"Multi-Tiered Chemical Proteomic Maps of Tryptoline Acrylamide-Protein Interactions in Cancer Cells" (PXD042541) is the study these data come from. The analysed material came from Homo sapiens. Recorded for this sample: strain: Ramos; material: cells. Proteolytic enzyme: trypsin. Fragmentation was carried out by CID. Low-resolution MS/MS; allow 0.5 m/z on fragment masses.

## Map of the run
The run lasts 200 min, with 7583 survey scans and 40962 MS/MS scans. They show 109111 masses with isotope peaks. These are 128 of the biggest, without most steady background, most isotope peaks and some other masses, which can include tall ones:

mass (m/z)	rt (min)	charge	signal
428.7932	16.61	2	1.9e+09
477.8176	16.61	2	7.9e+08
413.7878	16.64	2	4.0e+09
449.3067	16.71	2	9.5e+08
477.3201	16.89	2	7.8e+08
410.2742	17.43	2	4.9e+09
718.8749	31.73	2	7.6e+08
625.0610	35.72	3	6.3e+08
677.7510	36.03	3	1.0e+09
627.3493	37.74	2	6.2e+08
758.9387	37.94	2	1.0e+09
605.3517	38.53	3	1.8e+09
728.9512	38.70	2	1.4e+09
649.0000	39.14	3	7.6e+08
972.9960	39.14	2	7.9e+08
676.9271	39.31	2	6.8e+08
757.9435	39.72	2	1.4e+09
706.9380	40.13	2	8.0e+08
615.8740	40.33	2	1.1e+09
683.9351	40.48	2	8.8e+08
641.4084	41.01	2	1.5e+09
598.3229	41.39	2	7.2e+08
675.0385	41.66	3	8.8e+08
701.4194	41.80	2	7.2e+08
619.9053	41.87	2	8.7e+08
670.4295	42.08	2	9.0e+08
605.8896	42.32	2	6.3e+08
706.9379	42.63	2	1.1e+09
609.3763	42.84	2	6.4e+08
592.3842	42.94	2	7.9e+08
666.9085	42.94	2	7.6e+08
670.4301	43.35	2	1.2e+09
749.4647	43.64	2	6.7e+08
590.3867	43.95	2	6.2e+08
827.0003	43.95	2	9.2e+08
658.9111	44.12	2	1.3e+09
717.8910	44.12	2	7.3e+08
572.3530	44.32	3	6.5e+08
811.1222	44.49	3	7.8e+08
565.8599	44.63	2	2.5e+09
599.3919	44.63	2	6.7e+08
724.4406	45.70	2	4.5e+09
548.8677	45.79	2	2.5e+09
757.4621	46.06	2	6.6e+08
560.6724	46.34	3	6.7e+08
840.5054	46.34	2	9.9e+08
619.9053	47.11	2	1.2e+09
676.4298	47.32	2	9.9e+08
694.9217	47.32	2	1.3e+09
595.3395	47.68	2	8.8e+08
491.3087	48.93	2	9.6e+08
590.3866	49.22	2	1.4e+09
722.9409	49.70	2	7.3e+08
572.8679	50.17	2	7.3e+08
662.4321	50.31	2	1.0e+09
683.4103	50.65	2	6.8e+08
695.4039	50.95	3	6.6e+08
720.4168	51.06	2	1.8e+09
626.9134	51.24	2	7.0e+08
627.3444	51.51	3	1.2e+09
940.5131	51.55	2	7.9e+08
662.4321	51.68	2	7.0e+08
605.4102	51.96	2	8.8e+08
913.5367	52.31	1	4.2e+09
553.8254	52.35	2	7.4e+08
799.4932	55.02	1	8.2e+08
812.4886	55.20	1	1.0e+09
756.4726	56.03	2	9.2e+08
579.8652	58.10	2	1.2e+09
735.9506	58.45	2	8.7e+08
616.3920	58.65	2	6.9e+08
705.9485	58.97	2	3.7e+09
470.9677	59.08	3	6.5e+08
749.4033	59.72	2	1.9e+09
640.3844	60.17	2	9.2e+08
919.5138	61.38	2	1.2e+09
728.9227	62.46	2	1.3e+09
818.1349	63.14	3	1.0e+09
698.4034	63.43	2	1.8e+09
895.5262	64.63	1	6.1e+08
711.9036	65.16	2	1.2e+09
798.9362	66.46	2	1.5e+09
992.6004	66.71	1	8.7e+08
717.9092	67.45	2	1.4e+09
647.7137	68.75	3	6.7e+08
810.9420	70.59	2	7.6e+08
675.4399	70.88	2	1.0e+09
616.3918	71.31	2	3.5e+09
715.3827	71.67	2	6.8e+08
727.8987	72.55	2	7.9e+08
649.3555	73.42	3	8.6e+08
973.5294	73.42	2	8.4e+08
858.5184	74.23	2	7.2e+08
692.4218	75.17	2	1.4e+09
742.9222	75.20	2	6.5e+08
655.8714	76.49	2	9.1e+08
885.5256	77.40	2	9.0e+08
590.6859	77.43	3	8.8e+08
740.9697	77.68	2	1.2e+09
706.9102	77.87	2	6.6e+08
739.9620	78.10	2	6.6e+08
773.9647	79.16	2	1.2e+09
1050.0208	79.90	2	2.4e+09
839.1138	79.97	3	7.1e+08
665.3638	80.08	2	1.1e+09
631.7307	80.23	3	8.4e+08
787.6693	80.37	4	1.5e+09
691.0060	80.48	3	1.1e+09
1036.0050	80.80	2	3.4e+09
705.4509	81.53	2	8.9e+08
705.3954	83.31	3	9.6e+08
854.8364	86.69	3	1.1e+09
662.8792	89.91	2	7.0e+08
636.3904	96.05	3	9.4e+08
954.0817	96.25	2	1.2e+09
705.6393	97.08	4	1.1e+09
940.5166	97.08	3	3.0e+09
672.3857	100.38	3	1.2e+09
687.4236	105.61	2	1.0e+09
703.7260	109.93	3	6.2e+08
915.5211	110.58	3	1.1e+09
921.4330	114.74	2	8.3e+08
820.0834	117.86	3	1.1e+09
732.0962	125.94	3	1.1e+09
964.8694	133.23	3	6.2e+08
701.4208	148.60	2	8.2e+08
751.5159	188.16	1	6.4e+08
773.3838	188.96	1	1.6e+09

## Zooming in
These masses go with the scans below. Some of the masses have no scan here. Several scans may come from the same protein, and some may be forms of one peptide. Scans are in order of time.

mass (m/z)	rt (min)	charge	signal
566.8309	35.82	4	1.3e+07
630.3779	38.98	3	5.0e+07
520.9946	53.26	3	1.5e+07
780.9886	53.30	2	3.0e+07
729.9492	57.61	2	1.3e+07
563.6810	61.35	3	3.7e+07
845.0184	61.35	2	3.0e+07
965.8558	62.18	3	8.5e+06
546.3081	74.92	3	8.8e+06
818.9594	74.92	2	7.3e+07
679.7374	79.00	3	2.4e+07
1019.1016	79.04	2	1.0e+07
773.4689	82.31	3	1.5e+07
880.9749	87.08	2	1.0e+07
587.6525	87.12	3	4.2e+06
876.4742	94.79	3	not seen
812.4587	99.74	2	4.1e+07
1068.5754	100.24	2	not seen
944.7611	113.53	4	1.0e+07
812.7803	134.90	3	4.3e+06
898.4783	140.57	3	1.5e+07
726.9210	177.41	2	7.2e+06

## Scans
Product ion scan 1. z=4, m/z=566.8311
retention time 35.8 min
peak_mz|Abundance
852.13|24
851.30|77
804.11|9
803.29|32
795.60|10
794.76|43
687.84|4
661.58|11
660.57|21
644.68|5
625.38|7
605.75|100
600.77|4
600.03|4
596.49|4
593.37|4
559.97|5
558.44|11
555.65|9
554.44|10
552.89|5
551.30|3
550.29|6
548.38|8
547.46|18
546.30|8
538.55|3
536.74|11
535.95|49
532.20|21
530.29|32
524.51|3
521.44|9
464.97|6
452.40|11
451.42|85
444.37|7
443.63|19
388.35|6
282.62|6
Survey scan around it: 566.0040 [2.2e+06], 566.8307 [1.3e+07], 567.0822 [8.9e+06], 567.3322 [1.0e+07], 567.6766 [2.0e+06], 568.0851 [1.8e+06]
Assignments:
451.42 y1
452.40 y1 isotope
535.95 y11^3
547.46 b2
548.38 b2 isotope
660.57 b3 or y3-NH3
794.76 b11^2
803.29 y11^2
851.30 b12^2
Putative peptide: K[+304.2071]NIPEGSHQYELLK[+304.2071] (prob. 75%); or [+304.2071]-KNIPEGSHQYELLK[+304.2071] (prob. 10%)
Protein: MOB kinase activator 1A (MOB1A, Q9H8S9) (or a close relative)

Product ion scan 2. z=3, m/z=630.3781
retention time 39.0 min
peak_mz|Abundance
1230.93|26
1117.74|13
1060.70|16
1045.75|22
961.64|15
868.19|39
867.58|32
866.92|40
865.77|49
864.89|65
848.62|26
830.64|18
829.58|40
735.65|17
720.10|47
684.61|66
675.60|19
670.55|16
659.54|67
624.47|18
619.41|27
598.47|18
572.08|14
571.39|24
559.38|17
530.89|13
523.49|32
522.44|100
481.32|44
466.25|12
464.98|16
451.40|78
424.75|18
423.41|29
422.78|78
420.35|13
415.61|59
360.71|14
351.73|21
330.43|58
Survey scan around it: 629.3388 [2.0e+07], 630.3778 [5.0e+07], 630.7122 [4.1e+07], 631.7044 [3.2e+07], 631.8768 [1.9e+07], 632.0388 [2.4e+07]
Assignments:
330.43 y3^2
415.61 y5^2
420.35 b1
424.75 b5^2 or y9^3
451.40 y1
464.98 y6^2
481.32 b6^2
522.44 y2
523.49 y2 isotope
530.89 b7^2
559.38 b8^2
619.41 b3
624.47 precursor-H2O^3
659.54 y3
675.60 b10-H2O^2
684.61 b10^2
720.10 b11^2
735.65 y11^2
829.58 y5
830.64 y5 isotope
848.62 b5
961.64 b6
1060.70 b7
1117.74 b8
Putative peptide: [+304.2071]-DAQTQLVGLHAK[+304.2071] (prob. 99%)
Protein: Sperm-associated antigen 5 (SPAG5, Q96R06)

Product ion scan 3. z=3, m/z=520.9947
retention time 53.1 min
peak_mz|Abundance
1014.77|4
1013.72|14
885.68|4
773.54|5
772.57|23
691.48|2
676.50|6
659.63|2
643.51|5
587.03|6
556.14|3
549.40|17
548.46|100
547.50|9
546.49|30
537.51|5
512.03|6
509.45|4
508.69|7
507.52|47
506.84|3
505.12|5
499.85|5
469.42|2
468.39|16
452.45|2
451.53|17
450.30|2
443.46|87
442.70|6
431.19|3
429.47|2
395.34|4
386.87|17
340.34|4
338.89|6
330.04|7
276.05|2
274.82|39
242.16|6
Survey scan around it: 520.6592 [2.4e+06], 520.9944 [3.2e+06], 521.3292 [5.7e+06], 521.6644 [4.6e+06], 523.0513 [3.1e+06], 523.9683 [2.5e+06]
Assignments:
274.82 y2^2
338.89 y3^2
386.87 b4^2
395.34 y4^2
443.46 b5^2
451.53 y1 or y5-NH3^2
507.52 b6^2
546.49 b2
547.50 b2 isotope
548.46 y2
549.40 y2 isotope
556.14 b7^2
643.51 b3
676.50 y3
772.57 b4
773.54 b4 isotope
885.68 b5
1013.72 b6
1014.77 b6 isotope
Putative peptide: [+304.2071]-LQPELQPK[+304.2071] (prob. 99%)
Protein: Protein timeless homolog (TIMELESS, Q9UNS1)

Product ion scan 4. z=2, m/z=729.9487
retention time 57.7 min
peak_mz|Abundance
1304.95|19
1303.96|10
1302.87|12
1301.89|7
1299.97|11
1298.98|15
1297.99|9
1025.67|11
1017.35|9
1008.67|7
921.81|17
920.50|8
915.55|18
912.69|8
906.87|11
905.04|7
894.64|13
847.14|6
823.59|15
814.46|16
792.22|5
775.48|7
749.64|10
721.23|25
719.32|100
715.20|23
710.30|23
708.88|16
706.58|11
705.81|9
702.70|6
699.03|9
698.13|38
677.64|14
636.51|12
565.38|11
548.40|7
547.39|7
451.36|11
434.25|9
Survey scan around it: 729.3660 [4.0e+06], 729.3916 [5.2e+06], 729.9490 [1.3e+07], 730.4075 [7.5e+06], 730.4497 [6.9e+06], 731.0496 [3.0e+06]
Assignments:
434.25 b1
451.36 y1
548.40 y2-NH3
565.38 y2
636.51 y3
721.23 precursor-H2O^2
749.64 y4
823.59 b4
894.64 b5
912.69 y5
1025.67 y6
Putative peptide: [+304.2071]-ELYLANK[+304.2071] (prob. 99%)
Protein: Protein timeless homolog (TIMELESS, Q9UNS1)

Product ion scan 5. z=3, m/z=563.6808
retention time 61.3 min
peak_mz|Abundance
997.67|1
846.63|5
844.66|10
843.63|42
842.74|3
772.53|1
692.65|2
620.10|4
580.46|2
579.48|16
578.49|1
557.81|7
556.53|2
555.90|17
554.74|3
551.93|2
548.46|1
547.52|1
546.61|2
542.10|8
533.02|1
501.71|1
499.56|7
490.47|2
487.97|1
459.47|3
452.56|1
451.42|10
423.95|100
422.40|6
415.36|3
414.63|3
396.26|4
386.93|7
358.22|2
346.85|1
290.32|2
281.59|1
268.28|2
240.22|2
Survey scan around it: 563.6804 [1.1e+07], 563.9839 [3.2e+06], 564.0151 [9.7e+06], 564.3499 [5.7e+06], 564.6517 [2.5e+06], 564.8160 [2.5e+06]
Assignments:
386.93 b5^2
422.40 b6^2
423.95 y5^2
451.42 y1
452.56 y1 isotope
459.47 y6^2
490.47 b8-H2O^2
499.56 b8^2
555.90 b9^2
557.81 precursor-H2O^3
579.48 y2
580.46 y2 isotope
620.10 b10^2
772.53 b5
843.63 b6
844.66 b6 isotope
846.63 y5
997.67 b8
Putative peptide: [+304.2071]-APELGAPGIQK[+304.2071] (prob. 99%)
Protein: Protein timeless homolog (TIMELESS, Q9UNS1)

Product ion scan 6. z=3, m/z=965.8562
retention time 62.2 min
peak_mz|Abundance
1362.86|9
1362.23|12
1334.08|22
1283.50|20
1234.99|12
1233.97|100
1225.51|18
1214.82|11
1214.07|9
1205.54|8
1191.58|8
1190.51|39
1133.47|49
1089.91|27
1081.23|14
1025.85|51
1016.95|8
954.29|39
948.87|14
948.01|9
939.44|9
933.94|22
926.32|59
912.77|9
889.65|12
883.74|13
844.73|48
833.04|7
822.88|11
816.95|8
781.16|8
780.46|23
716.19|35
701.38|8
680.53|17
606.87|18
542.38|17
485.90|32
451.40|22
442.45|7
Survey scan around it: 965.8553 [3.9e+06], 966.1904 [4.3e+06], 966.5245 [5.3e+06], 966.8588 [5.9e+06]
Assignments:
442.45 y2^2
451.40 y1
485.90 y3^2
542.38 y4^2
606.87 y5^2
680.53 y6^2
701.38 b7-NH3
716.19 y7^2
780.46 y8^2
822.88 y16^3
844.73 y9^2
883.74 y2
889.65 y18^3
926.32 y10^2
1025.85 y12^2
1089.91 y13^2
1133.47 y14^2
1190.51 y15^2
1214.07 b19-H2O^2
1233.97 y16^2
1283.50 y17^2
1334.08 y18^2
Putative peptide: QTTVSNSQQAYQEAFEISK[+304.2071]K[+304.2071] (prob. 99%)
Protein: 14-3-3 protein beta/alpha (YWHAB, P31946)

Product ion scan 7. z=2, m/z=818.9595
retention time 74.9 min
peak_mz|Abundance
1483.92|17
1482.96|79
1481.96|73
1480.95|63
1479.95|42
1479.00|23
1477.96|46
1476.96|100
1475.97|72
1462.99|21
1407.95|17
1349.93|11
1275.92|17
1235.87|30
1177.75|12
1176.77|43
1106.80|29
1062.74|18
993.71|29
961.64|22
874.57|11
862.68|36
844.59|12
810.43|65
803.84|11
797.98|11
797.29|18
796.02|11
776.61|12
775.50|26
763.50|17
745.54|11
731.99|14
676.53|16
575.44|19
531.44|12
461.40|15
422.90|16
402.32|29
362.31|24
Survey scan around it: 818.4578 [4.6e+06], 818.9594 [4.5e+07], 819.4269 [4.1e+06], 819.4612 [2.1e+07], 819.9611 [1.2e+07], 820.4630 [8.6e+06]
Assignments:
362.31 b1
402.32 y3
461.40 b2
531.44 y4
575.44 b3
676.53 b4
745.54 b5-H2O
763.50 b5
775.50 y6
776.61 y6 isotope
810.43 precursor-H2O^2
844.59 b6-H2O
862.68 b6
874.57 y7
961.64 y8
993.71 b7
1062.74 y9
1106.80 b8
1176.77 y10
1177.75 y10 isotope
1235.87 b9
1275.92 y11
1349.93 b10
1462.99 b11
Putative peptide: [+304.2071]-GVNTSVMLENLR (prob. 99%)
Protein: Sperm-associated antigen 5 (SPAG5, Q96R06)

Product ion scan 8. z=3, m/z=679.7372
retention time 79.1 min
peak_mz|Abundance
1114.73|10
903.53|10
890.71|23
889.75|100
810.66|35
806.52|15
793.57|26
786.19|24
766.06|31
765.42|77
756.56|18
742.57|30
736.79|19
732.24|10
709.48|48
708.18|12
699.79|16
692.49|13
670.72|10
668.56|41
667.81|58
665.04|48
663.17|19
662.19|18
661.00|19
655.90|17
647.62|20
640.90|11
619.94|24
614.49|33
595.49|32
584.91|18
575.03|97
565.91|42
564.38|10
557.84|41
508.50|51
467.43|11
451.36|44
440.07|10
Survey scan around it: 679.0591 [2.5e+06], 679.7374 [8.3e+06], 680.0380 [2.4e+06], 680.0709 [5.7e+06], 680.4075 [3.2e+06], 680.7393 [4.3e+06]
Assignments:
451.36 y1
508.50 y2
557.84 b8^2
575.03 y9^2
595.49 y3
614.49 b9^2
665.04 b10^2
692.49 y4-NH3
709.48 y4
756.56 b12-H2O^2
765.42 b12^2
793.57 y5-NH3 or y13-H2O^2
810.66 y5
889.75 b5
890.71 b5 isotope
1114.73 b8
Putative peptide: [+304.2071]-ELTLQPGALTNSGK[+304.2071] (prob. 99%)
Protein: Sperm-associated antigen 5 (SPAG5, Q96R06)

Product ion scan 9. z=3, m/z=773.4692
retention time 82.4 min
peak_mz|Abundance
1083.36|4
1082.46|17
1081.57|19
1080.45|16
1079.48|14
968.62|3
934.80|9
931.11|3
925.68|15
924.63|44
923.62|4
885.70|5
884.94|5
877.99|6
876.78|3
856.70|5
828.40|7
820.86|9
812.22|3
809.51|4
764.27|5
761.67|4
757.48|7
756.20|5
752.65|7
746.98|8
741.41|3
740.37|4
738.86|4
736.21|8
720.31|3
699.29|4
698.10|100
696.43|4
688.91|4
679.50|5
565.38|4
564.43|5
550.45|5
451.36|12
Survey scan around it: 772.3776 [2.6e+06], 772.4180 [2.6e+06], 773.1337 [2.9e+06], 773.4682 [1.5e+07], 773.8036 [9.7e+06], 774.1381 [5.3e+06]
Assignments:
451.36 y1
550.45 y2
679.50 y3
696.43 b3
698.10 y7^2
809.51 b4
820.86 b9^2
924.63 b5
925.68 b5 isotope
934.80 b11^2
Putative peptide: [+304.2071]-YVELDPSK[+304.2071]VEVK[+304.2071] (prob. 99%)
Protein: Ras GTPase-activating protein 4 (RASA4, O43374) (or a close relative)

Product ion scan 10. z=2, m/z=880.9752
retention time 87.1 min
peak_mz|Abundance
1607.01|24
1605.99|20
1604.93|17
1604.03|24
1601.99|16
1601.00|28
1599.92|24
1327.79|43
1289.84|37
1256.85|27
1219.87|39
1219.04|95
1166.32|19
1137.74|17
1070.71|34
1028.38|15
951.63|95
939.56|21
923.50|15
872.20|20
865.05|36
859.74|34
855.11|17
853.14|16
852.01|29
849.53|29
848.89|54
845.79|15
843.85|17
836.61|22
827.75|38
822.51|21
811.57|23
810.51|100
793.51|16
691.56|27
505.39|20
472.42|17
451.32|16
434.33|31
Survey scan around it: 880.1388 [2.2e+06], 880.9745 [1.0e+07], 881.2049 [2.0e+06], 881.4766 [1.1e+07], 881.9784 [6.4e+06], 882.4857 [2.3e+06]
Assignments:
434.33 b1
472.42 y4
505.39 b2
691.56 b3
793.51 y7-NH3
810.51 y7
811.57 y7 isotope
822.51 b4
872.20 precursor-H2O^2
923.50 a5
939.56 y8
951.63 b5
1070.71 y9
1256.85 y10
1289.84 b8
1327.79 y11
Putative peptide: [+304.2071]-EAWMEPLQPTVR (prob. 99%)
Protein: Ras GTPase-activating protein 4 (RASA4, O43374)

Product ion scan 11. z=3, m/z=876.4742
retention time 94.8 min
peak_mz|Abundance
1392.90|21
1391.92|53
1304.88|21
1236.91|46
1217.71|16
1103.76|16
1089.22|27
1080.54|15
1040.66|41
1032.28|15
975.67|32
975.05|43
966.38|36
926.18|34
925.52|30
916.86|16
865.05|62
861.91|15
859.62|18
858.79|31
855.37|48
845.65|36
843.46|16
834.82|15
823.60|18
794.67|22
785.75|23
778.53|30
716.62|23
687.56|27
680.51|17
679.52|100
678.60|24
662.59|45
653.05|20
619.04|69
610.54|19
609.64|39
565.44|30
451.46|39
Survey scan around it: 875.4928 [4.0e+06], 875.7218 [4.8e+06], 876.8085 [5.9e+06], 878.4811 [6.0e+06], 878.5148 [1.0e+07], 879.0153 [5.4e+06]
Assignments:
451.46 y1
565.44 y2
609.64 b9^2
619.04 y8^2
653.05 b10^2
662.59 y9^2
679.52 y3
680.51 y3 isotope
687.56 b11-H2O^2
716.62 b4
778.53 y4
785.75 b13-H2O^2
794.67 b13^2
845.65 b5
916.86 b15-H2O^2
925.52 y5 or b15^2
966.38 b16-H2O^2
975.05 b16^2
1032.28 b17^2
1040.66 y6
1089.22 b18^2
1103.76 b8
1217.71 b9
1236.91 y8
1304.88 b10
1391.92 b11
1392.90 b11 isotope
Putative peptide: [+304.2071]-LGLQEGSNNSSPVDFVNNK[+304.2071] (prob. 99%)
Protein: Sperm-associated antigen 5 (SPAG5, Q96R06)

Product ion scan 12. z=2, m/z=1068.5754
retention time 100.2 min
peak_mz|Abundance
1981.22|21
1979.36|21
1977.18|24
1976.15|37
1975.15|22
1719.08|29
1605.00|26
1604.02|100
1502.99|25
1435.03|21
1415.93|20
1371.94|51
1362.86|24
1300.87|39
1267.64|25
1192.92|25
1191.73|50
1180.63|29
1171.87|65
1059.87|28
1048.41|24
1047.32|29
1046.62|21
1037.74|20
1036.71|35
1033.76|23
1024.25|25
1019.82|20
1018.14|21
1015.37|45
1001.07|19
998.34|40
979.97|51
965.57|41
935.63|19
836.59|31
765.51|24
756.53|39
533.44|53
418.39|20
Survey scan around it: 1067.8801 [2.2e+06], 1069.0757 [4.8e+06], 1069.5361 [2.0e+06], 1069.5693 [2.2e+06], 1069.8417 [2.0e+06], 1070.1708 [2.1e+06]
Assignments:
418.39 b1
533.44 b2
756.53 y7
765.51 b4
836.59 b5
965.57 b6
1059.87 precursor-H2O^2
1171.87 y11
1180.63 b8
1267.64 b9
1300.87 y12
1362.86 b10-H2O
1371.94 y13
1502.99 y14
1604.02 y15
1605.00 y15 isotope
1719.08 y16
Putative peptide: [+304.2071]-LDTMAETNSISLNGPLR (prob. 99%)
Protein: Sperm-associated antigen 5 (SPAG5, Q96R06)

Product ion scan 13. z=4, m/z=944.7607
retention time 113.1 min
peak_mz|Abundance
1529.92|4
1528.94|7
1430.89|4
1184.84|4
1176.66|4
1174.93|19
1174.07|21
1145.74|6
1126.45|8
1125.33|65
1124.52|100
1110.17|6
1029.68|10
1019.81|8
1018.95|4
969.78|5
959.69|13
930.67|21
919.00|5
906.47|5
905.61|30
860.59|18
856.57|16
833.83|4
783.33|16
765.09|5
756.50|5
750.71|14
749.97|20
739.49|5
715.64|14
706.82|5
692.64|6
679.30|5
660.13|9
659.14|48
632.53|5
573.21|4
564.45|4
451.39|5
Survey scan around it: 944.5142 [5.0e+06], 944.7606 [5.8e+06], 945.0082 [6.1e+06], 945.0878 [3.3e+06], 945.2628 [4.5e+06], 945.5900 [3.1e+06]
Assignments:
659.14 b9^2
739.49 b4
749.97 y17^3
856.57 y12^2
969.78 y14^2
1018.95 y15^2
1124.52 y17^2
1174.07 y18^2
1430.89 b10
1528.94 b25^2
Putative peptide: [+304.2071]-YASIC[+47.9847]QQNGIVPIVEPEILPDGDHDLK[+304.2071]R (prob. 30%)
Protein: Fructose-bisphosphate aldolase A (ALDOA, P04075) (or a close relative), if the peptide is right

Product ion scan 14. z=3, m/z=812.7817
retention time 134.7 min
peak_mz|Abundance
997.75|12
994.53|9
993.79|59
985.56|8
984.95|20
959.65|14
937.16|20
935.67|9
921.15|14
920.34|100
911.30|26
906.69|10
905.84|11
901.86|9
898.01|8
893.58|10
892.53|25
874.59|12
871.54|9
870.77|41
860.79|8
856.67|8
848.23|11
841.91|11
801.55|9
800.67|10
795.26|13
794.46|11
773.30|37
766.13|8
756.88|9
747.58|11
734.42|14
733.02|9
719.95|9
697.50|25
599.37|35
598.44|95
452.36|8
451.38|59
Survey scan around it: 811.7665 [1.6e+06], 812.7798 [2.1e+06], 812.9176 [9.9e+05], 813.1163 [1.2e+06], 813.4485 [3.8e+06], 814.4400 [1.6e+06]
Assignments:
451.38 y1
452.36 y1 isotope
598.44 y2
599.37 y2 isotope
697.50 y3
773.30 y10^2
870.77 b15^2
892.53 b8
893.58 b8 isotope
920.34 b16^2
937.16 y13^2
959.65 y5
993.79 y14^2 or b17^2
Putative peptide: IHEAIIQSPPIDYFDVFK[+304.2071] (prob. 90%)
Protein: Damage-control phosphatase ARMT1 (ARMT1, Q9H993)

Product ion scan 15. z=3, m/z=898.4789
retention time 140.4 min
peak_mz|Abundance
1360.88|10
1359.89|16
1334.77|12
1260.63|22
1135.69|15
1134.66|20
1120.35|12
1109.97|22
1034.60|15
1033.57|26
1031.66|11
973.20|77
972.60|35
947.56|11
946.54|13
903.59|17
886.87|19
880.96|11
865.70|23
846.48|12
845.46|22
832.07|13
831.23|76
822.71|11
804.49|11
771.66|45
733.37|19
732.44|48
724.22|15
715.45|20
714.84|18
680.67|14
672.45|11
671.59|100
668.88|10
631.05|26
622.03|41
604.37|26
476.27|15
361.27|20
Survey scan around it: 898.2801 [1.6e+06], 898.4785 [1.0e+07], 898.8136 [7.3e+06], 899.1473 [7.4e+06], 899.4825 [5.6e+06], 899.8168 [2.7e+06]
Assignments:
361.27 y2
476.27 y3
604.37 y4
631.05 b8^2
680.67 b9^2
724.22 b10^2
732.44 y5
733.37 y5 isotope
771.66 b11-H2O^2
804.49 b4
831.23 b12^2
845.46 y6
846.48 y6 isotope
865.70 b13-H2O^2
903.59 b5
946.54 y7
972.60 b15-H2O^2
1031.66 b6
1033.57 y8
1034.60 y8 isotope
1109.97 b17^2
1134.66 y9
1135.69 y9 isotope
1260.63 b8 or b19^2
1334.77 y11
1359.89 b9
1360.88 b9 isotope
Putative peptide: [+304.2071]-QEELVQQTVSLTSTLQQDWR (prob. 99%)
Protein: Sperm-associated antigen 5 (SPAG5, Q96R06)

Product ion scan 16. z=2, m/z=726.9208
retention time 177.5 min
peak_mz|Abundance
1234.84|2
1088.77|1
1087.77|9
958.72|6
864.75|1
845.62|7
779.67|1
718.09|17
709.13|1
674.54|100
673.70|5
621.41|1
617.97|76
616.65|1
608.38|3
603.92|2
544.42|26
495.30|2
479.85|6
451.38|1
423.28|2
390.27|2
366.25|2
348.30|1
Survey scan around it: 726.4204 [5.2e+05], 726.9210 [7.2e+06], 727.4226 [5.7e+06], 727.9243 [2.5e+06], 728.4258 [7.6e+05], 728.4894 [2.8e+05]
Assignments:
495.30 y4
608.38 y5
718.09 precursor-H2O^2
845.62 b5
958.72 b6
1087.77 b7
1088.77 b7 isotope
1234.84 b8
Putative peptide: [+304.2071]-ELQGLLEFLS (prob. 90%)
Protein: Sperm-associated antigen 5 (SPAG5, Q96R06)

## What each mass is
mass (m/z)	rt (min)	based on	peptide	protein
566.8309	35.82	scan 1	K[+304.2071]NIPEGSHQYELLK[+304.2071] (site uncertain)	MOB1A (or a close relative)
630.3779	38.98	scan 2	[+304.2071]-DAQTQLVGLHAK[+304.2071]	SPAG5
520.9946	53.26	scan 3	[+304.2071]-LQPELQPK[+304.2071]	TIMELESS
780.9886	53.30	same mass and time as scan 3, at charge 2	[+304.2071]-LQPELQPK[+304.2071]	TIMELESS
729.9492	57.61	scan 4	[+304.2071]-ELYLANK[+304.2071]	TIMELESS
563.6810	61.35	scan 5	[+304.2071]-APELGAPGIQK[+304.2071]	TIMELESS
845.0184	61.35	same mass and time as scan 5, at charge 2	[+304.2071]-APELGAPGIQK[+304.2071]	TIMELESS
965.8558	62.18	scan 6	QTTVSNSQQAYQEAFEISK[+304.2071]K[+304.2071]	YWHAB
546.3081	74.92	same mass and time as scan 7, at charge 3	[+304.2071]-GVNTSVMLENLR	SPAG5
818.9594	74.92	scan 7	[+304.2071]-GVNTSVMLENLR	SPAG5
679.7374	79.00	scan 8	[+304.2071]-ELTLQPGALTNSGK[+304.2071]	SPAG5
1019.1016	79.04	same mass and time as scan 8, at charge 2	[+304.2071]-ELTLQPGALTNSGK[+304.2071]	SPAG5
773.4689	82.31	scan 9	[+304.2071]-YVELDPSK[+304.2071]VEVK[+304.2071]	RASA4 (or a close relative)
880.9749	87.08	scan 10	[+304.2071]-EAWMEPLQPTVR	RASA4
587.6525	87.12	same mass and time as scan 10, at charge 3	[+304.2071]-EAWMEPLQPTVR	RASA4
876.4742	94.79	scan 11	[+304.2071]-LGLQEGSNNSSPVDFVNNK[+304.2071]	SPAG5
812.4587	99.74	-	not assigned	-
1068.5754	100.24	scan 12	[+304.2071]-LDTMAETNSISLNGPLR	SPAG5
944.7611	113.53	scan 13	[+304.2071]-YASIC[+47.9847]QQNGIVPIVEPEILPDGDHDLK[+304.2071]R (only a guess)	ALDOA (or a close relative), if the peptide is right
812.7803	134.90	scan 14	IHEAIIQSPPIDYFDVFK[+304.2071]	ARMT1
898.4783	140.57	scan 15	[+304.2071]-QEELVQQTVSLTSTLQQDWR	SPAG5
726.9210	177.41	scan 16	[+304.2071]-ELQGLLEFLS	SPAG5

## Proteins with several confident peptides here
- Scans 2, 7, 8, 11, 12, 15 and 16: 7 peptides of Sperm-associated antigen 5 (SPAG5, Q96R06). These scans cover residues 28-41, 56-74, 149-165, 349-360, 615-646 and 1184-1193 of its 1193 residues.
- Scans 3, 4 and 5: 3 peptides of Protein timeless homolog (TIMELESS, Q9UNS1). These scans cover residues 832-838, 1107-1114 and 1186-1196 of its 1208 residues.
- Scans 9 and 10: 2 peptides of Ras GTPase-activating protein 4 (RASA4, O43374). These scans cover residues 381-392 and 522-533 of its 803 residues. 1 of the peptides could also come from a close relative.